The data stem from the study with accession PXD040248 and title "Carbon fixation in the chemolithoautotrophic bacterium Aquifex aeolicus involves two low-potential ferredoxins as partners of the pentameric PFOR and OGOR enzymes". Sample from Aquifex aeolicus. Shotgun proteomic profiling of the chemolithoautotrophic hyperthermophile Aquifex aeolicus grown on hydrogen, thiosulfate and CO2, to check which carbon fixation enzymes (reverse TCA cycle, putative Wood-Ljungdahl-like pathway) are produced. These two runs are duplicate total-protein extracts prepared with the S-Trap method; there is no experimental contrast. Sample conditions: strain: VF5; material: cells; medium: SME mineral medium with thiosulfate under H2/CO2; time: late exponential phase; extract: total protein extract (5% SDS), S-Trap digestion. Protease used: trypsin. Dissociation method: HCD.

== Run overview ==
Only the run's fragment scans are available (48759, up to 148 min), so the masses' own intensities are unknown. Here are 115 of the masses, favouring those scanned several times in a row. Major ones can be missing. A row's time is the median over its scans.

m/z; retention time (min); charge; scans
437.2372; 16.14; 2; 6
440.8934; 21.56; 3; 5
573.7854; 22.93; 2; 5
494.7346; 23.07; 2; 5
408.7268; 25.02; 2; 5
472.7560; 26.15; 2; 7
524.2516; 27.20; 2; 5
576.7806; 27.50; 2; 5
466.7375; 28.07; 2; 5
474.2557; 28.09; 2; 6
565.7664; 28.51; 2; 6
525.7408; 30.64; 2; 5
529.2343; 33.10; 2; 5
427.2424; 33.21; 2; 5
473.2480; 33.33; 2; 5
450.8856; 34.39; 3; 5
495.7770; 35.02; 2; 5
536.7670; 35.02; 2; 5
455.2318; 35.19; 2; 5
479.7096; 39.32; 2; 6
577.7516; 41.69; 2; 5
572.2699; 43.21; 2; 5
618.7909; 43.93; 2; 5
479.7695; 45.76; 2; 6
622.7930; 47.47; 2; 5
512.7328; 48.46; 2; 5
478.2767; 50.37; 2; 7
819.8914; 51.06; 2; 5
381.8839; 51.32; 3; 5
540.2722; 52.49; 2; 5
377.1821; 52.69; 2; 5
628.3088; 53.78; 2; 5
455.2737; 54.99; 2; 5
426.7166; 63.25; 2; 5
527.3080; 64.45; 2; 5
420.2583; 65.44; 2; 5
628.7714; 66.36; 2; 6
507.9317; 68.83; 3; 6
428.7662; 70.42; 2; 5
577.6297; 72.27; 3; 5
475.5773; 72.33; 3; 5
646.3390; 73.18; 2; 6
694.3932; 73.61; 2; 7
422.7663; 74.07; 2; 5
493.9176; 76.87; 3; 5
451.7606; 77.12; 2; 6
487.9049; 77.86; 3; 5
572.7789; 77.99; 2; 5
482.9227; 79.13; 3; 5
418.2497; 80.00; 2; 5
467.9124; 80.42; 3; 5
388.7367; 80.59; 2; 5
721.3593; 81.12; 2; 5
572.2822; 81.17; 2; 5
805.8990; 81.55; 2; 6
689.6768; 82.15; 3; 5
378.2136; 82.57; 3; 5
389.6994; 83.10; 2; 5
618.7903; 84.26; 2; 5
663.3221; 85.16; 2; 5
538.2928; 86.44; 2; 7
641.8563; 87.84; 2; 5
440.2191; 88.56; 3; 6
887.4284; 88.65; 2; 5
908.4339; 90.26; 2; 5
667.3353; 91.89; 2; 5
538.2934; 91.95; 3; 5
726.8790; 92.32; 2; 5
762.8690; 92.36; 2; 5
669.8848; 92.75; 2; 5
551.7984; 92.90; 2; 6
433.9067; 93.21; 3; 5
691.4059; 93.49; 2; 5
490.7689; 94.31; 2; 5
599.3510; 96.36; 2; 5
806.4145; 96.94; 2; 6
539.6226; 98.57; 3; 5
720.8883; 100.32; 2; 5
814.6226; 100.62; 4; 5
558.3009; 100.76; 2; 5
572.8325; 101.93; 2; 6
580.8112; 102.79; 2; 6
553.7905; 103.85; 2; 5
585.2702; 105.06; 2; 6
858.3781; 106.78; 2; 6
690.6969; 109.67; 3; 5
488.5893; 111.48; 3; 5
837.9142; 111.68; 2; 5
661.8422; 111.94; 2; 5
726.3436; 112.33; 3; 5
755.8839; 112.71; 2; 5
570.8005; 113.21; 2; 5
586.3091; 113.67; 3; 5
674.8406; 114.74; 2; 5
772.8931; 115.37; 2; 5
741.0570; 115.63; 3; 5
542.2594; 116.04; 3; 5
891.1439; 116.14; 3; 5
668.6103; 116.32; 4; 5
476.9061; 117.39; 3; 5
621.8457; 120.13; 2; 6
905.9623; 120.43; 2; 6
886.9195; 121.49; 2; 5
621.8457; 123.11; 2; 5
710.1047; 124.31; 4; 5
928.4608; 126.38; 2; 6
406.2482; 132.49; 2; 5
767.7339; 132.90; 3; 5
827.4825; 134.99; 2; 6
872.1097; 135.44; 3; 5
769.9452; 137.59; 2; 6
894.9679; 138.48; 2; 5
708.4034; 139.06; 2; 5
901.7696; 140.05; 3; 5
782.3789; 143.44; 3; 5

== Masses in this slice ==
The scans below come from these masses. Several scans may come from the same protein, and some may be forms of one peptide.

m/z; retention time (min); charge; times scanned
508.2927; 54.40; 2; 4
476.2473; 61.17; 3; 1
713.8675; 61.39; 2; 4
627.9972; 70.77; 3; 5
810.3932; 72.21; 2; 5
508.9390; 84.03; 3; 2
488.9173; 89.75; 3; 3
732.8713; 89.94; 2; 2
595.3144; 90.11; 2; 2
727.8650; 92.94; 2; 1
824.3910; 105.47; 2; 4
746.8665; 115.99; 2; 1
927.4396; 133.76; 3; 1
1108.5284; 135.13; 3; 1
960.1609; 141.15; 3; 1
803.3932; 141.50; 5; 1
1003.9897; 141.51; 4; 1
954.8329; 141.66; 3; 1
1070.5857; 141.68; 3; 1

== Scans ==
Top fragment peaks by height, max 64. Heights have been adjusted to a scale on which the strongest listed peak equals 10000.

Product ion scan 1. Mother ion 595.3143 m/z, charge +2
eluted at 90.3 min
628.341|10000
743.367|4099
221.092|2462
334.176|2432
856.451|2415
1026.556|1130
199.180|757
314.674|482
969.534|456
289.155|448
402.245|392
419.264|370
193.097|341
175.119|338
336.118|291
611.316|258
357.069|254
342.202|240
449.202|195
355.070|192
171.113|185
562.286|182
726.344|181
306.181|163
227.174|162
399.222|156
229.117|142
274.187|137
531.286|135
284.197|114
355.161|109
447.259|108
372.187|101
Best match: YGLIDPEQVR
Posterior probability: 0.99
Assigned peaks: 175.119: y1 +R | 274.187: y2 +V | 402.245: y3 +Q | 531.286: y4 +E | 628.341: y5 +P | 314.674: y5++ | 743.367: y6 +D | 372.187: y6++ | 856.451: y7 +I | 969.534: y8 +L | 1026.556: y9 +G | 221.092: b2 +YG | 334.176: b3 +L | 447.259: b4 +I | 562.286: b5 +D | 611.316: y5-NH3 | 726.344: y6-NH3 | 193.097: a2 | 306.181: a3 | 419.264: a4 | 171.113: internal-GL | 199.180: internal-LI-CO | 227.174: internal-LI | 229.117: internal-ID | 284.197: internal-GLI | 342.202: internal-LID | 355.161: internal-PEQ | 399.222: internal-GLID

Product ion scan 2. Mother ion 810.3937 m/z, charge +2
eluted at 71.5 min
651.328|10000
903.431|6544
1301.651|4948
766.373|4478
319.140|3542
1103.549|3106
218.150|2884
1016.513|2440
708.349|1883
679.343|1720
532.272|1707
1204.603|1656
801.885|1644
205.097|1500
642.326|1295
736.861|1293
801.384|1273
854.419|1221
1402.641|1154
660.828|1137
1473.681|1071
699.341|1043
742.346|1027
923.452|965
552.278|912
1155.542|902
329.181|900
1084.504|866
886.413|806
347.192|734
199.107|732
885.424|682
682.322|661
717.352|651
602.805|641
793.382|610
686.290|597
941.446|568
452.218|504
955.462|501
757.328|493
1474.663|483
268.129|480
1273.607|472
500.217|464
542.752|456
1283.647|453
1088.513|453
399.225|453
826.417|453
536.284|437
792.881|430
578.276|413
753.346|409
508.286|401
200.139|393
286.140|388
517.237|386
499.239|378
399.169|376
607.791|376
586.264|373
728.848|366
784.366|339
Best match: FGNPTSLHSFGQEAK
Posterior probability: 0.99
Assigned peaks: 218.150: y2 +AK | 347.192: y3 +E | 532.272: y5 +GQ | 679.343: y6 +F | 766.373: y7 +S | 903.431: y8 +H | 452.218: y8++ | 1016.513: y9 +L | 1103.549: y10 +S | 552.278: y10++ | 1204.603: y11 +T | 602.805: y11++ | 1301.651: y12 +P | 651.328: y12++ | 708.349: y13++ +N | 736.861: y14++ +G | 205.097: b2 +FG | 319.140: b3 +N | 517.237: b5 +PT | 717.352: b7 +SL | 854.419: b8 +H | 941.446: b9 +S | 1088.513: b10 +F | 1273.607: b12 +GQ | 1402.641: b13 +E | 1473.681: b14 +A | 200.139: y2-H2O | 329.181: y3-H2O | 885.424: y8-H2O | 886.413: y8-NH3 | 1283.647: y12-H2O | 642.326: y12-H2O++ | 399.169: b4-NH3 | 500.217: b5-NH3 | 586.264: b6-H2O | 699.341: b7-H2O | 826.417: a8 | 801.384: precursor-H2O++ | 801.885: precursor-NH3++ | 199.107: internal-PT | 268.129: internal-PTS-H2O | 286.140: internal-PTS | 399.225: internal-PTSL | 536.284: internal-PTSLH

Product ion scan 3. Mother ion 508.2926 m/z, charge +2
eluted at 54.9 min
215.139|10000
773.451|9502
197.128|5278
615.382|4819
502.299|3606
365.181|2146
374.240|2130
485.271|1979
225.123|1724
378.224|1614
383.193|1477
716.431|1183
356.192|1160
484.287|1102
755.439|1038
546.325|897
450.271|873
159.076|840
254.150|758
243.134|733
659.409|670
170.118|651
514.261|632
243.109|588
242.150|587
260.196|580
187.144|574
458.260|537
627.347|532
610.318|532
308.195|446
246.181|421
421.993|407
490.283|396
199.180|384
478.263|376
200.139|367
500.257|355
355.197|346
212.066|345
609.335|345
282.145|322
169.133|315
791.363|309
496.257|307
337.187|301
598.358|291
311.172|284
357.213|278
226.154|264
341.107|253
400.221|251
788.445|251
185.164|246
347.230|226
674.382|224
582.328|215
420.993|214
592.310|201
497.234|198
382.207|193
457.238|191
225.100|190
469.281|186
Best match: EIGTIQNIK
Posterior probability: 0.99
Assigned peaks: 260.196: y2 +IK | 374.240: y3 +N | 502.299: y4 +Q | 615.382: y5 +I | 308.195: y5++ | 716.431: y6 +T | 773.451: y7 +G | 243.134: b2 +EI | 357.213: y3-NH3 | 484.287: y4-H2O | 485.271: y4-NH3 | 598.358: y5-NH3 | 755.439: y7-H2O | 378.224: y7-H2O++ | 225.123: b2-H2O | 282.145: b3-H2O | 383.193: b4-H2O | 215.139: a2 | 159.076: internal-GT | 242.150: internal-IQ | 243.109: internal-QN | 356.192: internal-IQN | 400.221: internal-GTIQ | 457.238: internal-TIQN

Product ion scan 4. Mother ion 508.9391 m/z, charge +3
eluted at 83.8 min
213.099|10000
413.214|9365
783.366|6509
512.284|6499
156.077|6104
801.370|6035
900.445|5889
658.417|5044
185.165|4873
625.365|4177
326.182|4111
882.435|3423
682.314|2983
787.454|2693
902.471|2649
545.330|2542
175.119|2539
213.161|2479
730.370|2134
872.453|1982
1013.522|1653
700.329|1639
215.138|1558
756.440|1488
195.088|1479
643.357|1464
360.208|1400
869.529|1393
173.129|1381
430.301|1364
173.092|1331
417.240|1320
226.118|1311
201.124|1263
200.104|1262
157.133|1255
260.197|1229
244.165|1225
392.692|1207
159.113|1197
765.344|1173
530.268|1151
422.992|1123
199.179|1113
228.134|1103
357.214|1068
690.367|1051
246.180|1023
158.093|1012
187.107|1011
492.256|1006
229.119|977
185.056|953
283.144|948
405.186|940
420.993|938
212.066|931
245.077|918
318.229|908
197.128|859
Best match: EAVREDTVLVSIGH
Posterior probability: 0.99
Assigned peaks: 156.077: y1 +H | 213.099: y2 +G | 326.182: y3 +I | 413.214: y4 +S | 512.284: y5 +V | 625.365: y6 +L | 700.329: b6 | 801.370: b7 +T | 900.445: b8 +V | 1013.522: b9 +L | 195.088: y2-H2O | 682.314: b6-H2O | 783.366: b7-H2O | 882.435: b8-H2O | 173.092: a2 | 872.453: a8 | 159.113: internal-VS-CO | 173.129: internal-TV-CO | 185.165: internal-VL-CO | 187.107: internal-VS | 201.124: internal-TV | 213.161: internal-VL | 245.077: internal-ED | 357.214: internal-VSIG

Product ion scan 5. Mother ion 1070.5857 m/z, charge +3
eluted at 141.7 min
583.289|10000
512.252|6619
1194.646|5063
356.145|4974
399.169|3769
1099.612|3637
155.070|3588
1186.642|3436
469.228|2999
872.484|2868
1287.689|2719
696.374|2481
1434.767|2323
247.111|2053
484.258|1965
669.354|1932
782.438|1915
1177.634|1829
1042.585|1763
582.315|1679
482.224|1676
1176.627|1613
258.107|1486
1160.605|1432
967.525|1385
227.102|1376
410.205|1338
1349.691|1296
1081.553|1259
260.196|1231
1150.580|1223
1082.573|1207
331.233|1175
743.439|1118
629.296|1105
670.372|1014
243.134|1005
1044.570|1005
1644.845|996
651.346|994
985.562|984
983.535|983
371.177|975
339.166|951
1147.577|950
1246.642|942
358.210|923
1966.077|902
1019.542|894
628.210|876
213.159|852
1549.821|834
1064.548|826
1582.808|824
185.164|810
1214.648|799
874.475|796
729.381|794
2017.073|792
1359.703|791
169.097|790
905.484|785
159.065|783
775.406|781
Best match: EQVAQLINANIPEEIIFTSGGIEANNLAIK
Posterior probability: 0.90
Assigned peaks: 260.196: y2 +IK | 331.233: y3 +A | 743.439: y7 | 872.484: y8 +E | 985.562: y9 +I | 1042.585: y10 +G | 1099.612: y11 +G | 1186.642: y12 +S | 1287.689: y13 +T | 1434.767: y14 +F | 1214.648: y23++ | 258.107: b2 +EQ | 669.354: b6 | 782.438: b7 +I | 967.525: b9 +NA | 1081.553: b10 +N | 1194.646: b11 +I | 1082.573: y11-NH3 | 339.166: b3-H2O | 410.205: b4-H2O | 651.346: b6-H2O | 1064.548: b10-NH3 | 1176.627: b11-H2O | 1644.845: b15-H2O | 356.145: internal-PEE | 469.228: internal-IPEE | 582.315: internal-PEEII | 729.381: internal-PEEIIF | 1177.634: b11-H2O 13C

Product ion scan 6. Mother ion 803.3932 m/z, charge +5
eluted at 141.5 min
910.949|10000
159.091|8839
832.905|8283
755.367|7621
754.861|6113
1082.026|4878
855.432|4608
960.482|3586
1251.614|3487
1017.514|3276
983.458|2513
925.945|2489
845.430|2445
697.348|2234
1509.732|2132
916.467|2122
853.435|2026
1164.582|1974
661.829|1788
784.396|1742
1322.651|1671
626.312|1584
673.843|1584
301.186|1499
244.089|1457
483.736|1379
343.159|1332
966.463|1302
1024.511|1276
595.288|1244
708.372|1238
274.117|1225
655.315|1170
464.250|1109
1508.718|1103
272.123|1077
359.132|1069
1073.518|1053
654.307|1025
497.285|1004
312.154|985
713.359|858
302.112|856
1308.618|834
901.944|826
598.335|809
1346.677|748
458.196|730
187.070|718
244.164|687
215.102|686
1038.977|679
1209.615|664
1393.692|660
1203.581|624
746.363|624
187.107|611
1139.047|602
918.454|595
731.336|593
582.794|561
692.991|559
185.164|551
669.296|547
Best match: VIFHTDAAPSLGHYPVDVQDWGVDAASFTAHLMYGPK
Posterior probability: 0.99
Assigned peaks: 244.164: y2 +PK | 301.186: y3 +G | 464.250: y4 +Y | 595.288: y5 +M | 708.372: y6 +L | 845.430: y7 +H | 916.467: y8 +A | 1017.514: y9 +T | 1164.582: y10 +F | 582.794: y10++ | 1251.614: y11 +S | 626.312: y11++ | 1322.651: y12 +A | 661.829: y12++ | 1393.692: y13 +A | 697.348: y13++ | 1508.718: y14 +D | 754.861: y14++ | 832.905: y16++ +GV | 925.945: y17++ +W | 983.458: y18++ +D | 497.285: b4 | 598.335: b5 +T | 713.359: b6 +D | 784.396: b7 +A | 855.432: b8 +A | 1209.615: b12 | 1346.677: b13 +H | 673.843: b13++ | 1509.732: b14 +Y | 853.435: b16++ +PV | 910.949: b17++ +D | 960.482: b18++ +V | 1024.511: b19++ +Q | 1082.026: b20++ +D | 1203.581: b22++ +WG | 1038.977: y19-NH3++ | 746.363: b14-H2O++ | 901.944: b17-H2O++ | 1073.518: b20-NH3++ | 185.164: a2 | 187.070: internal-DA | 187.107: internal-VD-CO | 215.102: internal-VD | 272.123: internal-GVD | 274.117: internal-DW-CO | 302.112: internal-DW | 312.154: internal-PVD | 343.159: internal-DVQ | 359.132: internal-DWG | 654.307: internal-PVDVQD | 655.315: internal-PSLGHY | 159.091: immonium W | 755.367: y14++ 13C

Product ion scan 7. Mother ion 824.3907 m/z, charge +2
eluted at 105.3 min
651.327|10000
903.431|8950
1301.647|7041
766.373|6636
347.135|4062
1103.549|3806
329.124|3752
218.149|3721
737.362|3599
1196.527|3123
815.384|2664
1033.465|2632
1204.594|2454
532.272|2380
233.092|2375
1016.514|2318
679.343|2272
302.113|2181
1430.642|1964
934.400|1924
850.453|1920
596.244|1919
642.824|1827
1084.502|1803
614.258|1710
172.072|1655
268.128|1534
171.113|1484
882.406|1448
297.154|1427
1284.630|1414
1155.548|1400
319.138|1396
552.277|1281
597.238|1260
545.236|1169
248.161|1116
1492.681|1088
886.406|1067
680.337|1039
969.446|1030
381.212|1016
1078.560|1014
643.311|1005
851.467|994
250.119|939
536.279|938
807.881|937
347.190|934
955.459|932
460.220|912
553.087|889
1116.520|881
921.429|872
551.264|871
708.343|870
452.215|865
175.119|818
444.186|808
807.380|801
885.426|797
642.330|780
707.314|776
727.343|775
Compared with scan 2, this peptide measures about 27.99 Da heavier. Shared peaks include scan 2's y8++, y9, y10, y10++, y11, y12, y12++ and y13++. Shifted by that mass: scan 2's b2 to 233.092, b3 to 347.135, b5 to 545.236, b8 to 882.406, b9 to 969.446.
Best match: (+27.99)-FGNPTSLHSFGQEAK
Posterior probability: 0.75
Assigned peaks: 218.149: y2 +AK | 347.190: y3 +E | 532.272: y5 +GQ | 679.343: y6 +F | 766.373: y7 +S | 903.431: y8 +H | 452.215: y8++ | 1016.514: y9 +L | 1103.549: y10 +S | 552.277: y10++ | 1204.594: y11 +T | 1301.647: y12 +P | 651.327: y12++ | 708.343: y13++ +N | 233.092: b2 +(+27.99)-FG | 347.135: b3 +N | 444.186: b4 +P | 545.236: b5 +T | 882.406: b8 +SLH | 969.446: b9 +S | 1116.520: b10 +F | 1430.642: b13 +GQE | 885.426: y8-H2O | 886.406: y8-NH3 | 1284.630: y12-NH3 | 642.330: y12-H2O++ | 329.124: b3-H2O | 614.258: b6-H2O | 727.343: b7-H2O | 707.314: b13-NH3++ | 319.138: a3 | 815.384: precursor-H2O++ | 172.072: internal-GN | 536.279: internal-PTSLH

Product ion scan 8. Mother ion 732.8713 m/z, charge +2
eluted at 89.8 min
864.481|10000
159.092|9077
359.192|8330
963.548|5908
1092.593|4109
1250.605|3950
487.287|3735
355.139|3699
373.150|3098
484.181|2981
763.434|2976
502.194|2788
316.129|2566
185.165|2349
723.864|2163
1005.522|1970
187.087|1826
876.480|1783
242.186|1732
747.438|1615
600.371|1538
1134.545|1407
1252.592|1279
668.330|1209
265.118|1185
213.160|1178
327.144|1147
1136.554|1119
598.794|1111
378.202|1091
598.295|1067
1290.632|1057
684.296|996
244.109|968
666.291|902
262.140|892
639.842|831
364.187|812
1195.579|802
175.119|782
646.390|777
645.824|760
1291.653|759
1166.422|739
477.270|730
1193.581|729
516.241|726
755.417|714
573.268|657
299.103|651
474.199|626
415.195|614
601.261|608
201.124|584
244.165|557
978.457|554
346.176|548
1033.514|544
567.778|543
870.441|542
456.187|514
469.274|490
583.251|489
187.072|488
Best match: EGWEVTYLKPDK
Posterior probability: 0.99
Assigned peaks: 262.140: y2 +DK | 359.192: y3 +P | 487.287: y4 +K | 600.371: y5 +L | 763.434: y6 +Y | 864.481: y7 +T | 963.548: y8 +V | 1092.593: y9 +E | 639.842: y10++ +W | 187.072: b2 +EG | 373.150: b3 +W | 502.194: b4 +E | 601.261: b5 +V | 978.457: b8 +TYL | 469.274: y4-H2O | 355.139: b3-H2O | 484.181: b4-H2O | 583.251: b5-H2O | 684.296: b6-H2O | 474.199: a4 | 573.268: a5 | 723.864: precursor-H2O++ | 201.124: internal-VT | 242.186: internal-LK | 244.109: internal-GW | 265.118: internal-TY | 316.129: internal-WE | 346.176: internal-VTY-H2O | 364.187: internal-VTY | 378.202: internal-TYL | 415.195: internal-WEV | 477.270: internal-VTYL | 516.241: internal-WEVT | 159.092: immonium W
Probable co-eluting peptide: VLGGMEETTTGVIR (2+), giving 175.119: y1 | 213.160: b2 | 646.390: y6 | 747.438: y7 | 876.480: y8 | 1005.522: y9 | 1136.554: y10 | 1193.581: y11 | 1250.605: y12

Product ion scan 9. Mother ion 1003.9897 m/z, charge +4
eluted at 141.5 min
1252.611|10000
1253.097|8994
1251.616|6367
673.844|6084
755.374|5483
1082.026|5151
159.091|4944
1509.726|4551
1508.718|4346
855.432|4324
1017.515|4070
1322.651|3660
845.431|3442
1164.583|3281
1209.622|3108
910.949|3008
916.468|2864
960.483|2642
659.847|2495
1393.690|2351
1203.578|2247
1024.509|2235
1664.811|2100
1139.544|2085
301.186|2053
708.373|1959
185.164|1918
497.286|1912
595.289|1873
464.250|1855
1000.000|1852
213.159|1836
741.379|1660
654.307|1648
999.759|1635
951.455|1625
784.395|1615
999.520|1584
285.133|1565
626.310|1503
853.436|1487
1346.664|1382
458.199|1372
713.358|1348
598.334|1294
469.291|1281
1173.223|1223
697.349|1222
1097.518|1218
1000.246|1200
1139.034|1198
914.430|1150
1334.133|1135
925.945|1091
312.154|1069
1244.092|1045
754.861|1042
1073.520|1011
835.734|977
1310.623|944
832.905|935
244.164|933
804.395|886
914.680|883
Same neutral mass as scan 6, in a different charge state and at about the same time. Shared peaks include that scan's y11++, y12, y13, y13++, y14, y14++, y16++ and y17++.
Best match: VIFHTDAAPSLGHYPVDVQDWGVDAASFTAHLMYGPK
Posterior probability: 0.99
Assigned peaks: 244.164: y2 +PK | 301.186: y3 +G | 464.250: y4 +Y | 595.289: y5 +M | 708.373: y6 +L | 845.431: y7 +H | 916.468: y8 +A | 1017.515: y9 +T | 1164.583: y10 +F | 1251.616: y11 +S | 626.310: y11++ | 1322.651: y12 +A | 1393.690: y13 +A | 697.349: y13++ | 1508.718: y14 +D | 754.861: y14++ | 804.395: y15++ +V | 1664.811: y16 +G | 832.905: y16++ | 925.945: y17++ +W | 1334.133: y24++ | 213.159: b2 +VI | 497.286: b4 +FH | 598.334: b5 +T | 713.358: b6 +D | 784.395: b7 +A | 855.432: b8 +A | 1209.622: b12 | 673.844: b13++ +H | 755.374: b14++ +Y | 853.436: b16++ +PV | 910.949: b17++ +D | 960.483: b18++ +V | 1024.509: b19++ +Q | 1082.026: b20++ +D | 1203.578: b22++ +WG | 835.734: b23+++ +V | 1310.623: b24++ +D | 1073.520: b20-NH3++ | 185.164: a2 | 469.291: a4 | 285.133: internal-FH | 312.154: internal-PVD | 458.199: internal-DWGV | 654.307: internal-PVDVQD | 159.091: immonium W | 1509.726: y14 13C

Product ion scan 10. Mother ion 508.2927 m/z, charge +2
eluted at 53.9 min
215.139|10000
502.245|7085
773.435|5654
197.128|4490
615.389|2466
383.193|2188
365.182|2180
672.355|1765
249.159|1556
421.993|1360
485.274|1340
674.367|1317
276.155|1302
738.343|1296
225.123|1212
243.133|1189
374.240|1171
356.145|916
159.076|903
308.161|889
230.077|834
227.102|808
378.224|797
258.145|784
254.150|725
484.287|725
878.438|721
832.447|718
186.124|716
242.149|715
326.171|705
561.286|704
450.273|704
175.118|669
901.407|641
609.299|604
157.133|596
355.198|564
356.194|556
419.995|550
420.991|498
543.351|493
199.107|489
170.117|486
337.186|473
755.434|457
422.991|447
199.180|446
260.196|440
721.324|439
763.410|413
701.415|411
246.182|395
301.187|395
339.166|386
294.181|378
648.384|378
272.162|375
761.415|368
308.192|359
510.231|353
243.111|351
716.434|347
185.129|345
The same precursor as scan 3. Shared peaks include that scan's b2, y2, y3, y5, y5++ and y6.
Best match: EIGTIQNIK
Posterior probability: 0.98
Assigned peaks: 260.196: y2 +IK | 374.240: y3 +N | 615.389: y5 +IQ | 308.192: y5++ | 716.434: y6 +T | 243.133: b2 +EI | 484.287: y4-H2O | 485.274: y4-NH3 | 755.434: y7-H2O | 378.224: y7-H2O++ | 225.123: b2-H2O | 383.193: b4-H2O | 215.139: a2 | 272.162: a3 | 356.194: internal-IQN

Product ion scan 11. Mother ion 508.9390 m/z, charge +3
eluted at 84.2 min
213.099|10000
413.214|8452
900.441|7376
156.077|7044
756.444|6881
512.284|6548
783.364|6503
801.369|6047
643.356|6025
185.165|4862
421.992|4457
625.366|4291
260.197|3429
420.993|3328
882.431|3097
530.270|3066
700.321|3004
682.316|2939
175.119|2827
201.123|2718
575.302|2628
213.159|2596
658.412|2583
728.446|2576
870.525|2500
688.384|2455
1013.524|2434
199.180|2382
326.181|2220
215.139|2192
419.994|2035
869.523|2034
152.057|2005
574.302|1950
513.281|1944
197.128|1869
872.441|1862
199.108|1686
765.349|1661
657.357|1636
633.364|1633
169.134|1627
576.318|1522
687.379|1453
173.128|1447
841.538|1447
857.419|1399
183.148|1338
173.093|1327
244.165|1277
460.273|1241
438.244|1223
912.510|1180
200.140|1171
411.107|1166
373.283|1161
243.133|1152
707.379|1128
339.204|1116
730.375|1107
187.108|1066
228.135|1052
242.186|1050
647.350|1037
The same precursor as scan 4 and at about the same time. The peaks in common include scan 4's b8, b9, y1, y2, y3, y4, y5 and y6.
Best match: EAVREDTVLVSIGH
Posterior probability: 0.99
Assigned peaks: 156.077: y1 +H | 213.099: y2 +G | 326.181: y3 +I | 413.214: y4 +S | 512.284: y5 +V | 625.366: y6 +L | 700.321: b6 | 801.369: b7 +T | 900.441: b8 +V | 1013.524: b9 +L | 438.244: b4-H2O | 682.316: b6-H2O | 783.364: b7-H2O | 882.431: b8-H2O | 173.093: a2 | 872.441: a8 | 173.128: internal-TV-CO | 185.165: internal-VL-CO | 187.108: internal-VS | 201.123: internal-TV | 213.159: internal-VL

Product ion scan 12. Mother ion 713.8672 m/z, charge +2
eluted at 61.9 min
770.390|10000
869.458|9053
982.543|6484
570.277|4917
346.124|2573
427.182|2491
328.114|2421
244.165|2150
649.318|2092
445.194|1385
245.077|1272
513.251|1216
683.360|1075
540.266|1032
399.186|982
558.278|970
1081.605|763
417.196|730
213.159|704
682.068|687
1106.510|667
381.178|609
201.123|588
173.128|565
Best match: EDTVLVSIGHSNR
Posterior probability: 0.99
Assigned peaks: 513.251: y4 | 570.277: y5 +G | 683.360: y6 +I | 770.390: y7 +S | 869.458: y8 +V | 982.543: y9 +L | 1081.605: y10 +V | 245.077: b2 +ED | 346.124: b3 +T | 445.194: b4 +V | 558.278: b5 +L | 328.114: b3-H2O | 427.182: b4-H2O | 540.266: b5-H2O | 417.196: a4 | 173.128: internal-TV-CO | 201.123: internal-TV | 213.159: internal-VL

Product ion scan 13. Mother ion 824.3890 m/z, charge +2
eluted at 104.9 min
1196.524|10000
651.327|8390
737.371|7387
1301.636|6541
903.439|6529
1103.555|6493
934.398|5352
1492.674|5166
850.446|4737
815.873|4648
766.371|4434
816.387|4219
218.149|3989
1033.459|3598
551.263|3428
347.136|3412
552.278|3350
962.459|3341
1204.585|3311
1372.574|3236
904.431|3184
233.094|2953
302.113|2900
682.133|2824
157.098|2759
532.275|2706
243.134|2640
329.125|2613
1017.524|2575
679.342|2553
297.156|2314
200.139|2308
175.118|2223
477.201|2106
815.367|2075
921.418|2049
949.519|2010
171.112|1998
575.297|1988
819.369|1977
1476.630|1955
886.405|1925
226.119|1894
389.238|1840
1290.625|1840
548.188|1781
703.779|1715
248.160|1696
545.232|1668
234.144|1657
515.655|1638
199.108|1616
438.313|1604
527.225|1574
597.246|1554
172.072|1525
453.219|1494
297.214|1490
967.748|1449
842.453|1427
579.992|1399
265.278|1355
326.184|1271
Relative to scan 2, the neutral mass is about 27.99 Da heavier. Shared peaks include that scan's y6, y7, y8, y10, y10++, y11, y12 and y12++. Shifted by that mass: that scan's b2 to 233.094, b3 to 347.136, b5 to 545.232.
Best match: (+27.99)-FGNPTSLHSFGQEAK
Posterior probability: 0.80
Assigned peaks: 218.149: y2 +AK | 532.275: y5 +GQE | 679.342: y6 +F | 766.371: y7 +S | 903.439: y8 +H | 1103.555: y10 +SL | 552.278: y10++ | 1204.585: y11 +T | 1301.636: y12 +P | 651.327: y12++ | 233.094: b2 +(+27.99)-FG | 347.136: b3 +N | 545.232: b5 +PT | 200.139: y2-H2O | 886.405: y8-NH3 | 329.125: b3-H2O | 527.225: b5-H2O | 815.873: precursor-NH3++

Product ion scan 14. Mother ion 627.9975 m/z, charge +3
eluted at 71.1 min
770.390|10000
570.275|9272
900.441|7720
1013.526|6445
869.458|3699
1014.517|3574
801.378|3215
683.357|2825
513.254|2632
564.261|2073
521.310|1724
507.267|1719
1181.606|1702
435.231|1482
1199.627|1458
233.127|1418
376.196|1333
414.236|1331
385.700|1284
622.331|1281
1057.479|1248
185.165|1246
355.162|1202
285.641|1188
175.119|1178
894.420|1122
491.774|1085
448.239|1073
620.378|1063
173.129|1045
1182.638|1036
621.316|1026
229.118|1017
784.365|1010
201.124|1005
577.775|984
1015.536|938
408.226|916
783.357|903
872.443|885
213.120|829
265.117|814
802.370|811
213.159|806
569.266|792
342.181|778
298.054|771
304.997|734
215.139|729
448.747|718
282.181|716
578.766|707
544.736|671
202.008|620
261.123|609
Compared with scan 4, this peptide measures about 357.18 Da heavier. Shared peaks include scan 4's b7, b8 and b9. Shifted by that mass: scan 4's y1 to 513.254 (y4 here), y2 to 570.275 (y5 here), y3 to 683.357 (y6 here), y4 to 770.390 (y7 here), y5 to 869.458 (y8 here).
Best match: EAVREDTVLVSIGHSNR
Posterior probability: 0.99
Assigned peaks: 175.119: y1 +R | 376.196: y3 +SN | 513.254: y4 +H | 570.275: y5 +G | 285.641: y5++ | 683.357: y6 +I | 342.181: y6++ | 770.390: y7 +S | 385.700: y7++ | 869.458: y8 +V | 435.231: y8++ | 491.774: y9++ +L | 801.378: b7 | 900.441: b8 +V | 1013.526: b9 +L | 507.267: b9++ | 1199.627: b11 +VS | 783.357: b7-H2O | 1181.606: b11-H2O | 872.443: a8 | 173.129: internal-TV-CO | 185.165: internal-VL-CO | 201.124: internal-TV | 213.159: internal-VL

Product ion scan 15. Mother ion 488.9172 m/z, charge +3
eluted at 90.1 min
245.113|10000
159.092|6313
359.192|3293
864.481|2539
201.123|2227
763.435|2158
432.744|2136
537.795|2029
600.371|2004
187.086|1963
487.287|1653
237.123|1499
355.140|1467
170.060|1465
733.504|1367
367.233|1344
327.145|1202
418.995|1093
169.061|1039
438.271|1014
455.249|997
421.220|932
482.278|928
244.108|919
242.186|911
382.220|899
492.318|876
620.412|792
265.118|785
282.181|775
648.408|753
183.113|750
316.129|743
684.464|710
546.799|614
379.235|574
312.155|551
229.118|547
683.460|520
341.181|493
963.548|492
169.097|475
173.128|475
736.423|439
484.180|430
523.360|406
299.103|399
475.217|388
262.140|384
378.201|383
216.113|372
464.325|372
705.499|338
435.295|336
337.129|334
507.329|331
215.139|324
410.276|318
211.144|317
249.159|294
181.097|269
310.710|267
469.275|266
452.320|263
The same neutral mass as scan 8, in a different charge state and at about the same time. Recurring here: scan 8's y2, y3, y4, y5, y6, y7 and y8.
Best match: EGWEVTYLKPDK
Posterior probability: 0.99
Assigned peaks: 262.140: y2 +DK | 359.192: y3 +P | 487.287: y4 +K | 600.371: y5 +L | 763.435: y6 +Y | 382.220: y6++ | 864.481: y7 +T | 432.744: y7++ | 963.548: y8 +V | 482.278: y8++ | 546.799: y9++ +E | 245.113: y2-NH3 | 341.181: y3-H2O | 469.275: y4-H2O | 537.795: y9-H2O++ | 169.061: b2-H2O | 355.140: b3-H2O | 484.180: b4-H2O | 173.128: internal-VT-CO | 183.113: internal-VT-H2O | 201.123: internal-VT | 216.113: internal-GW-CO | 229.118: internal-EV | 237.123: internal-TY-CO | 242.186: internal-LK | 244.108: internal-GW | 265.118: internal-TY | 316.129: internal-WE | 378.201: internal-TYL | 159.092: immonium W

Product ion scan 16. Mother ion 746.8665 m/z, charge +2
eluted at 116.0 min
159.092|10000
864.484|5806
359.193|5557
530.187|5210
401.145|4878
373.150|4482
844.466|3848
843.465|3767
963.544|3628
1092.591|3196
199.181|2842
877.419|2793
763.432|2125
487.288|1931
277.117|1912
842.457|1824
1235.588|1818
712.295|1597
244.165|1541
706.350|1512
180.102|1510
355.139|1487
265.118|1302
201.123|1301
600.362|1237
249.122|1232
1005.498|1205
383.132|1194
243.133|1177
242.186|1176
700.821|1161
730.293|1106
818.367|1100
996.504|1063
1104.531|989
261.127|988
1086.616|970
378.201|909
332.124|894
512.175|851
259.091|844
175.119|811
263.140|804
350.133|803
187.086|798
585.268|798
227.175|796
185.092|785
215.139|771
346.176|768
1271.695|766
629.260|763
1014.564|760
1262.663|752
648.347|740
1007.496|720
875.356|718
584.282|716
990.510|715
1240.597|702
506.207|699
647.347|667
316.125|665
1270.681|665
Relative to scan 15, the neutral mass is about 27.99 Da heavier. Shared peaks include scan 15's y3, y4, y5, y6, y7 and y8.
Best match: (+27.99)-EGWEVTYLKPDK
Posterior probability: 0.85
Assigned peaks: 359.193: y3 +PDK | 487.288: y4 +K | 600.362: y5 +L | 763.432: y6 +Y | 864.484: y7 +T | 963.544: y8 +V | 1092.591: y9 +E | 401.145: b3 +(+27.99)-EGW | 530.187: b4 +E | 629.260: b5 +V | 730.293: b6 +T | 383.132: b3-H2O | 512.175: b4-H2O | 712.295: b6-H2O | 875.356: b7-H2O | 373.150: a3 | 201.123: internal-VT | 242.186: internal-LK | 265.118: internal-TY | 378.201: internal-TYL | 159.092: immonium W

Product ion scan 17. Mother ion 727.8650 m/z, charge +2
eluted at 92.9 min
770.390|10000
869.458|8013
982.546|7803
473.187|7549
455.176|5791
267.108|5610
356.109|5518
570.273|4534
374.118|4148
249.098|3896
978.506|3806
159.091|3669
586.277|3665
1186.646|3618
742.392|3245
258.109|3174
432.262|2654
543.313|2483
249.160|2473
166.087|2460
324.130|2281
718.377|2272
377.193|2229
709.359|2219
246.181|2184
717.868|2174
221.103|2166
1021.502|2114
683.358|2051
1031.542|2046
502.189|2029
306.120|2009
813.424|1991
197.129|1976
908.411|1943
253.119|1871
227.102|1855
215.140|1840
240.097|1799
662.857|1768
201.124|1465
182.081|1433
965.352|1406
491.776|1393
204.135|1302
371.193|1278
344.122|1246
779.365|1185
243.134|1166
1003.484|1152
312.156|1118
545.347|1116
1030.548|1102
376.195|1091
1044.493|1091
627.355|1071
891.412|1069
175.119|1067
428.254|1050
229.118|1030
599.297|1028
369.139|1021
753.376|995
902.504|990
Relative to scan 12, this peptide measures about 28.00 Da heavier. Shared peaks include scan 12's y5, y6, y7, y8 and y9. Shifted by that mass: scan 12's b3 to 374.118, b4 to 473.187, b5 to 586.277.
Best match: (+27.99)-EDTVLVSIGHSNR
Posterior probability: 0.90
Assigned peaks: 175.119: y1 +R | 376.195: y3 +SN | 570.273: y5 +GH | 683.358: y6 +I | 770.390: y7 +S | 869.458: y8 +V | 982.546: y9 +L | 491.776: y9++ | 374.118: b3 +(+27.99)-EDT | 473.187: b4 +V | 586.277: b5 +L | 356.109: b3-H2O | 455.176: b4-H2O

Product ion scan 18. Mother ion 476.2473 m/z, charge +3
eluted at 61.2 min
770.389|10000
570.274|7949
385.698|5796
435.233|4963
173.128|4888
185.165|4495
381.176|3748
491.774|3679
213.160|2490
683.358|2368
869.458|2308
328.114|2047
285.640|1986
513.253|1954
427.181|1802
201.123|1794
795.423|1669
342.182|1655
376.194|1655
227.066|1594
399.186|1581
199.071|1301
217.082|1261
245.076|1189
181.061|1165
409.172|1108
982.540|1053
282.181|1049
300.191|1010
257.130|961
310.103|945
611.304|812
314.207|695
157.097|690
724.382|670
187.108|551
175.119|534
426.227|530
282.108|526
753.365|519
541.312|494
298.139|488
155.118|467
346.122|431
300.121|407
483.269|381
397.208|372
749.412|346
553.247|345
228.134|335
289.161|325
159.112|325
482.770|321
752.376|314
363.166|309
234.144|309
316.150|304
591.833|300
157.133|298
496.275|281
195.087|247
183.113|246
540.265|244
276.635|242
The same neutral mass as scan 12, at another charge. The peaks in common include that scan's b2, b3, y4, y5, y6, y7, y8 and y9.
Best match: EDTVLVSIGHSNR
Posterior probability: 0.99
Assigned peaks: 175.119: y1 +R | 289.161: y2 +N | 376.194: y3 +S | 513.253: y4 +H | 257.130: y4++ | 570.274: y5 +G | 285.640: y5++ | 683.358: y6 +I | 342.182: y6++ | 770.389: y7 +S | 385.698: y7++ | 869.458: y8 +V | 435.233: y8++ | 982.540: y9 +L | 491.774: y9++ | 541.312: y10++ +V | 591.833: y11++ +T | 245.076: b2 +ED | 346.122: b3 +T | 553.247: y5-NH3 | 276.635: y5-H2O++ | 752.376: y7-H2O | 753.365: y7-NH3 | 426.227: y8-H2O++ | 482.770: y9-H2O++ | 227.066: b2-H2O | 328.114: b3-H2O | 427.181: b4-H2O | 540.265: b5-H2O | 217.082: a2 | 159.112: internal-VS-CO | 173.128: internal-TV-CO | 183.113: internal-TV-H2O | 185.165: internal-VL-CO | 187.108: internal-VS | 195.087: internal-GH | 201.123: internal-TV | 213.160: internal-VL | 282.181: internal-LVS-H2O | 298.139: internal-DTV-H2O | 300.191: internal-LVS | 314.207: internal-TVL | 316.150: internal-DTV | 483.269: y9-H2O++ 13C

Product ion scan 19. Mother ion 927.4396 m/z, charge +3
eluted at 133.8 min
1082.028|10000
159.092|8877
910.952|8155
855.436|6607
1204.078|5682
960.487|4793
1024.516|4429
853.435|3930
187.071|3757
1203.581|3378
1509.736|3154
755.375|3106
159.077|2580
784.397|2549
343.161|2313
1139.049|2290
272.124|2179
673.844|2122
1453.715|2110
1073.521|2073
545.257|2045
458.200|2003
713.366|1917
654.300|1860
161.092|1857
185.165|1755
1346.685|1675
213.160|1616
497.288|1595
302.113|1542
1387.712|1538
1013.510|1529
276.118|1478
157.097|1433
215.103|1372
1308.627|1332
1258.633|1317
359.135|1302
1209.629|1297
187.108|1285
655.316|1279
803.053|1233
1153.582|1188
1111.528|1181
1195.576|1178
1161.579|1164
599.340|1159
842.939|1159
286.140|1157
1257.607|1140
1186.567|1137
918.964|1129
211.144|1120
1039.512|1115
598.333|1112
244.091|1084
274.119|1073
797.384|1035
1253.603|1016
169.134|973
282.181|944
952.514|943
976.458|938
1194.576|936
Against scan 6, the neutral mass is about 1232.63 Da lighter. Shared peaks include that scan's b13++, b14, b16++, b17++, b18++, b19++, b20++ and b22++.
Best match: VIFHTDAAPSLGHYPVDVQDWGVDAA
Posterior probability: 0.90
Assigned peaks: 161.092: y2 +AA | 276.118: y3 +D | 213.160: b2 +VI | 497.288: b4 +FH | 598.333: b5 +T | 713.366: b6 +D | 784.397: b7 +A | 855.436: b8 +A | 1039.512: b10 +PS | 1209.629: b12 +LG | 1346.685: b13 +H | 673.844: b13++ | 1509.736: b14 +Y | 755.375: b14++ | 853.435: b16++ +PV | 910.952: b17++ +D | 960.487: b18++ +V | 1024.516: b19++ +Q | 1082.028: b20++ +D | 1203.581: b22++ +WG | 1073.521: b20-NH3++ | 1194.576: b22-H2O++ | 185.165: a2 | 157.097: internal-GV | 159.077: internal-DA-CO | 187.071: internal-DA | 187.108: internal-VD-CO | 215.103: internal-VD | 244.091: internal-QD | 272.124: internal-GVD | 274.119: internal-DW-CO | 286.140: internal-VDA | 302.113: internal-DW | 343.161: internal-DVQ | 359.135: internal-DWG | 458.200: internal-DWGV | 655.316: internal-PSLGHY | 159.092: immonium W | 1204.078: b22++ 13C

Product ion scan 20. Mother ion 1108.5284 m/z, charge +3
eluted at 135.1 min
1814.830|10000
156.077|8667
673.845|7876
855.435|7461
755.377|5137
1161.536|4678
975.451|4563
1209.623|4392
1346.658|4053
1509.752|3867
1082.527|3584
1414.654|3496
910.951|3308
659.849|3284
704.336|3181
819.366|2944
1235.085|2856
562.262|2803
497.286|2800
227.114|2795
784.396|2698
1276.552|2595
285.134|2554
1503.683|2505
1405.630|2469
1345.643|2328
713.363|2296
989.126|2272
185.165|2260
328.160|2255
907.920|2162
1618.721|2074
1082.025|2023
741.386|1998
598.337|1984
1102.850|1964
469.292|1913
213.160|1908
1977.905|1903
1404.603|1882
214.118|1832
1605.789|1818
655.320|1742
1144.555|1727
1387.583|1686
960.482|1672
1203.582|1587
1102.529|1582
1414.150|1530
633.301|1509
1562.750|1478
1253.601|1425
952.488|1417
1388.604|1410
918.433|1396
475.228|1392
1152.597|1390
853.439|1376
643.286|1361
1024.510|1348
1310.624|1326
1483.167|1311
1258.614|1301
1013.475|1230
Against scan 19, the neutral mass is about 543.27 Da heavier. Shared peaks include scan 19's b14, b14++, b16++, b17++, b18++, b19++, b20++ and b22++. Shifted by that mass: scan 19's y3 to 819.366 (y8 here).
Best match: VIFHTDAAPSLGHYPVDVQDWGVDAASFTAH
Posterior probability: 0.99
Assigned peaks: 156.077: y1 +H | 227.114: y2 +A | 328.160: y3 +T | 475.228: y4 +F | 562.262: y5 +S | 633.301: y6 +A | 704.336: y7 +A | 819.366: y8 +D | 918.433: y9 +V | 975.451: y10 +G | 1161.536: y11 +W | 1276.552: y12 +D | 1404.603: y13 +Q | 1503.683: y14 +V | 1618.721: y15 +D | 1814.830: y17 +PV | 907.920: y17++ | 1977.905: y18 +Y | 1235.085: y23++ | 1414.150: y27++ | 213.160: b2 +VI | 497.286: b4 +FH | 598.337: b5 +T | 713.363: b6 +D | 784.396: b7 +A | 855.435: b8 +A | 952.488: b9 +P | 1152.597: b11 +SL | 1209.623: b12 +G | 673.845: b13++ +H | 1509.752: b14 +Y | 755.377: b14++ | 853.439: b16++ +PV | 910.951: b17++ +D | 960.482: b18++ +V | 1024.510: b19++ +Q | 1082.025: b20++ +D | 1203.582: b22++ +WG | 1310.624: b24++ +VD | 1387.583: y13-NH3 | 1405.630: y27-NH3++ | 185.165: a2 | 469.292: a4 | 1102.529: precursor-H2O+++ | 1102.850: precursor-NH3+++ | 285.134: internal-FH | 655.320: internal-PSLGHY | 1082.527: b20++ 13C | 1414.654: y27++ 13C

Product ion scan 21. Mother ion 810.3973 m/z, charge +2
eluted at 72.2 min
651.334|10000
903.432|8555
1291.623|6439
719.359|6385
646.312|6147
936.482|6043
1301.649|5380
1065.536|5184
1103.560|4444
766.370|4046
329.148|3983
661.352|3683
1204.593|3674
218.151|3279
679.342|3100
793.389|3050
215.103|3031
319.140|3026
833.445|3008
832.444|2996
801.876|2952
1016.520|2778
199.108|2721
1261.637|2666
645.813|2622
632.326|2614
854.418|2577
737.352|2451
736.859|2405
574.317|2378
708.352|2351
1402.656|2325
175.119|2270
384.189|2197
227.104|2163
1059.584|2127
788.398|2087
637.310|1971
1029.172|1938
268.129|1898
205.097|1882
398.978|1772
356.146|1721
The same precursor as scan 2. Shared peaks include scan 2's y8, y9, y10, y11, y12, y12++, y13++ and y14++.
Best match: FGNPTSLHSFGQEAK
Posterior probability: 0.99
Assigned peaks: 218.151: y2 +AK | 679.342: y6 | 766.370: y7 +S | 903.432: y8 +H | 1016.520: y9 +L | 1103.560: y10 +S | 1204.593: y11 +T | 1301.649: y12 +P | 651.334: y12++ | 708.352: y13++ +N | 736.859: y14++ +G | 205.097: b2 +FG | 319.140: b3 +N | 854.418: b8 | 637.310: b12++ | 1402.656: b13 +E | 737.352: b14++ +A | 801.876: precursor-NH3++ | 199.108: internal-PT | 329.148: internal-QEA

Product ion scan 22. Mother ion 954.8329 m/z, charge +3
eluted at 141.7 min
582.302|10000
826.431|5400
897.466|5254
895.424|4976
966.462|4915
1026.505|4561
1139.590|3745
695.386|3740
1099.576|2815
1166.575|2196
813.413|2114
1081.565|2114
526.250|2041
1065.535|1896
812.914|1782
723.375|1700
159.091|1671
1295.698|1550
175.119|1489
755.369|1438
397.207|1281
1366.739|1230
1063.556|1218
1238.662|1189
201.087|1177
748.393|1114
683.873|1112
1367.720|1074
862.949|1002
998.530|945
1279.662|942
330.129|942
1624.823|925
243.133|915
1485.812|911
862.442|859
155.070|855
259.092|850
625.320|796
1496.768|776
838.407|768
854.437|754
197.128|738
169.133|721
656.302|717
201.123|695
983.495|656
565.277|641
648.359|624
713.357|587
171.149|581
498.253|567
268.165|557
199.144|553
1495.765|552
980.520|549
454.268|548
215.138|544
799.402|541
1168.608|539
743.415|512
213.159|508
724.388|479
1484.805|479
Best match: VVYVDHIATTPVAEEVLEAMLPYFR
Posterior probability: 0.99
Assigned peaks: 175.119: y1 +R | 243.133: y3++ +YF | 582.302: y4 +P | 695.386: y5 +L | 1026.505: y8 +EAM | 1139.590: y9 +L | 1238.662: y10 +V | 1367.720: y11 +E | 1496.768: y12 +E | 199.144: b2 +VV | 713.357: b6 | 826.431: b7 +I | 897.466: b8 +A | 998.530: b9 +T | 1099.576: b10 +T | 1295.698: b12 +PV | 648.359: b12++ | 1366.739: b13 +A | 683.873: b13++ | 1495.765: b14 +E | 748.393: b14++ | 1624.823: b15 +E | 812.914: b15++ | 862.442: b16++ +V | 983.495: b18++ +LE | 565.277: y4-NH3 | 980.520: b9-H2O | 1081.565: b10-H2O | 171.149: a2 | 169.133: internal-PV-CO | 197.128: internal-PV | 201.087: internal-AE | 213.159: internal-VL | 259.092: internal-EE | 268.165: internal-PVA | 330.129: internal-AEE | 397.207: internal-PVAE | 526.250: internal-PVAEE | 625.320: internal-PVAEEV | 813.413: b15++ 13C | 862.949: b16++ 13C

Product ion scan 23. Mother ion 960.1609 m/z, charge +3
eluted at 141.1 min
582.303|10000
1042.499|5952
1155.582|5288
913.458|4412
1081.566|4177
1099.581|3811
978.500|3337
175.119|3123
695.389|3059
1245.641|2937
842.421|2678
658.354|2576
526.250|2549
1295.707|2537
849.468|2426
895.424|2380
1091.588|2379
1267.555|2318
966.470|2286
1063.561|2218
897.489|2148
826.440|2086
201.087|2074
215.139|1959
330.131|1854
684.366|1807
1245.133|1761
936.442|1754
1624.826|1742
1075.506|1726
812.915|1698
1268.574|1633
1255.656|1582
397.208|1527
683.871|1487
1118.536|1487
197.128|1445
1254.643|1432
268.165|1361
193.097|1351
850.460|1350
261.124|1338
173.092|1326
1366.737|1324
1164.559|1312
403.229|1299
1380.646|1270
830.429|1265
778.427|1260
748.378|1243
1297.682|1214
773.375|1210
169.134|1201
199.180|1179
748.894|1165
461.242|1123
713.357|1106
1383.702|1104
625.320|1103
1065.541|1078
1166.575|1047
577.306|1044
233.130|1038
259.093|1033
Compared with scan 22, this peptide measures about 15.98 Da heavier. The peaks in common include scan 22's b12, b13, b13++, b15, b15++, y1, y4 and y5. Shifted by that mass: that scan's y8 to 1042.499, y9 to 1155.582, y10 to 1254.643, y11 to 1383.702.
Best match: VVYVDHIATTPVAEEVLEAM(+15.99)LPYFR
Posterior probability: 0.99
Assigned peaks: 175.119: y1 +R | 582.303: y4 +PYF | 695.389: y5 +L | 842.421: y6 +M(+15.99) | 913.458: y7 +A | 1042.499: y8 +E | 1155.582: y9 +L | 1254.643: y10 +V | 1383.702: y11 +E | 713.357: b6 | 826.440: b7 +I | 897.489: b8 +A | 1099.581: b10 +TT | 1295.707: b12 +PV | 1366.737: b13 +A | 683.871: b13++ | 1624.826: b15 +EE | 812.915: b15++ | 778.427: y6-CH4SO | 978.500: y8-CH4SO | 1091.588: y9-CH4SO | 1081.566: b10-H2O | 169.134: internal-PV-CO | 173.092: internal-AT | 197.128: internal-PV | 201.087: internal-AE | 233.130: internal-M(+15.99)L-CO | 259.093: internal-EE | 261.124: internal-M(+15.99)L | 268.165: internal-PVA | 330.131: internal-AEE | 397.208: internal-PVAE | 526.250: internal-PVAEE | 625.320: internal-PVAEEV | 684.366: b13++ 13C | 1255.656: y10 13C

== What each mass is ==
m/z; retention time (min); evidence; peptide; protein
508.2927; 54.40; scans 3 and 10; EIGTIQNIK; nifS2
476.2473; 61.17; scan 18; EDTVLVSIGHSNR; nifS2
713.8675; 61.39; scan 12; EDTVLVSIGHSNR; nifS2
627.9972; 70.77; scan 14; EAVREDTVLVSIGHSNR; nifS2
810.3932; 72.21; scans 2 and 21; FGNPTSLHSFGQEAK; nifS2
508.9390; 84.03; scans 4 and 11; EAVREDTVLVSIGH; nifS2
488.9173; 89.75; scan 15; EGWEVTYLKPDK; nifS2
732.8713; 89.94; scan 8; EGWEVTYLKPDK; nifS2
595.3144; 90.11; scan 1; YGLIDPEQVR; nifS2
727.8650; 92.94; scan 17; (+27.99)-EDTVLVSIGHSNR; nifS2
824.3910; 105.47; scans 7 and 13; (+27.99)-FGNPTSLHSFGQEAK (uncertain); nifS2, if the peptide is right
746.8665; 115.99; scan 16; (+27.99)-EGWEVTYLKPDK; nifS2
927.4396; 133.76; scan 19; VIFHTDAAPSLGHYPVDVQDWGVDAA; nifS2
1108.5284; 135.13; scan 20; VIFHTDAAPSLGHYPVDVQDWGVDAASFTAH; nifS2
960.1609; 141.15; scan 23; VVYVDHIATTPVAEEVLEAM(+15.99)LPYFR; nifS2
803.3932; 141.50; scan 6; VIFHTDAAPSLGHYPVDVQDWGVDAASFTAHLMYGPK; nifS2
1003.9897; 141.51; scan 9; VIFHTDAAPSLGHYPVDVQDWGVDAASFTAHLMYGPK; nifS2
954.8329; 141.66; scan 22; VVYVDHIATTPVAEEVLEAMLPYFR; nifS2
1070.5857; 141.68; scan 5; EQVAQLINANIPEEIIFTSGGIEANNLAIK; nifS2

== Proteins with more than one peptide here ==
- Scans 1, 2, 3, 4, 5, 6, 8, 9, 10, 11, 12, 14, 15, 16, 17, 18, 19, 20, 21, 22 and 23: 12 peptides of cysteine desulfurase (nifS2, O66947). These scans cover residues 10-34, 37-51, 59-88, 121-168 and 181-217 of its 406 residues. Scans 7 and 13 may belong here too.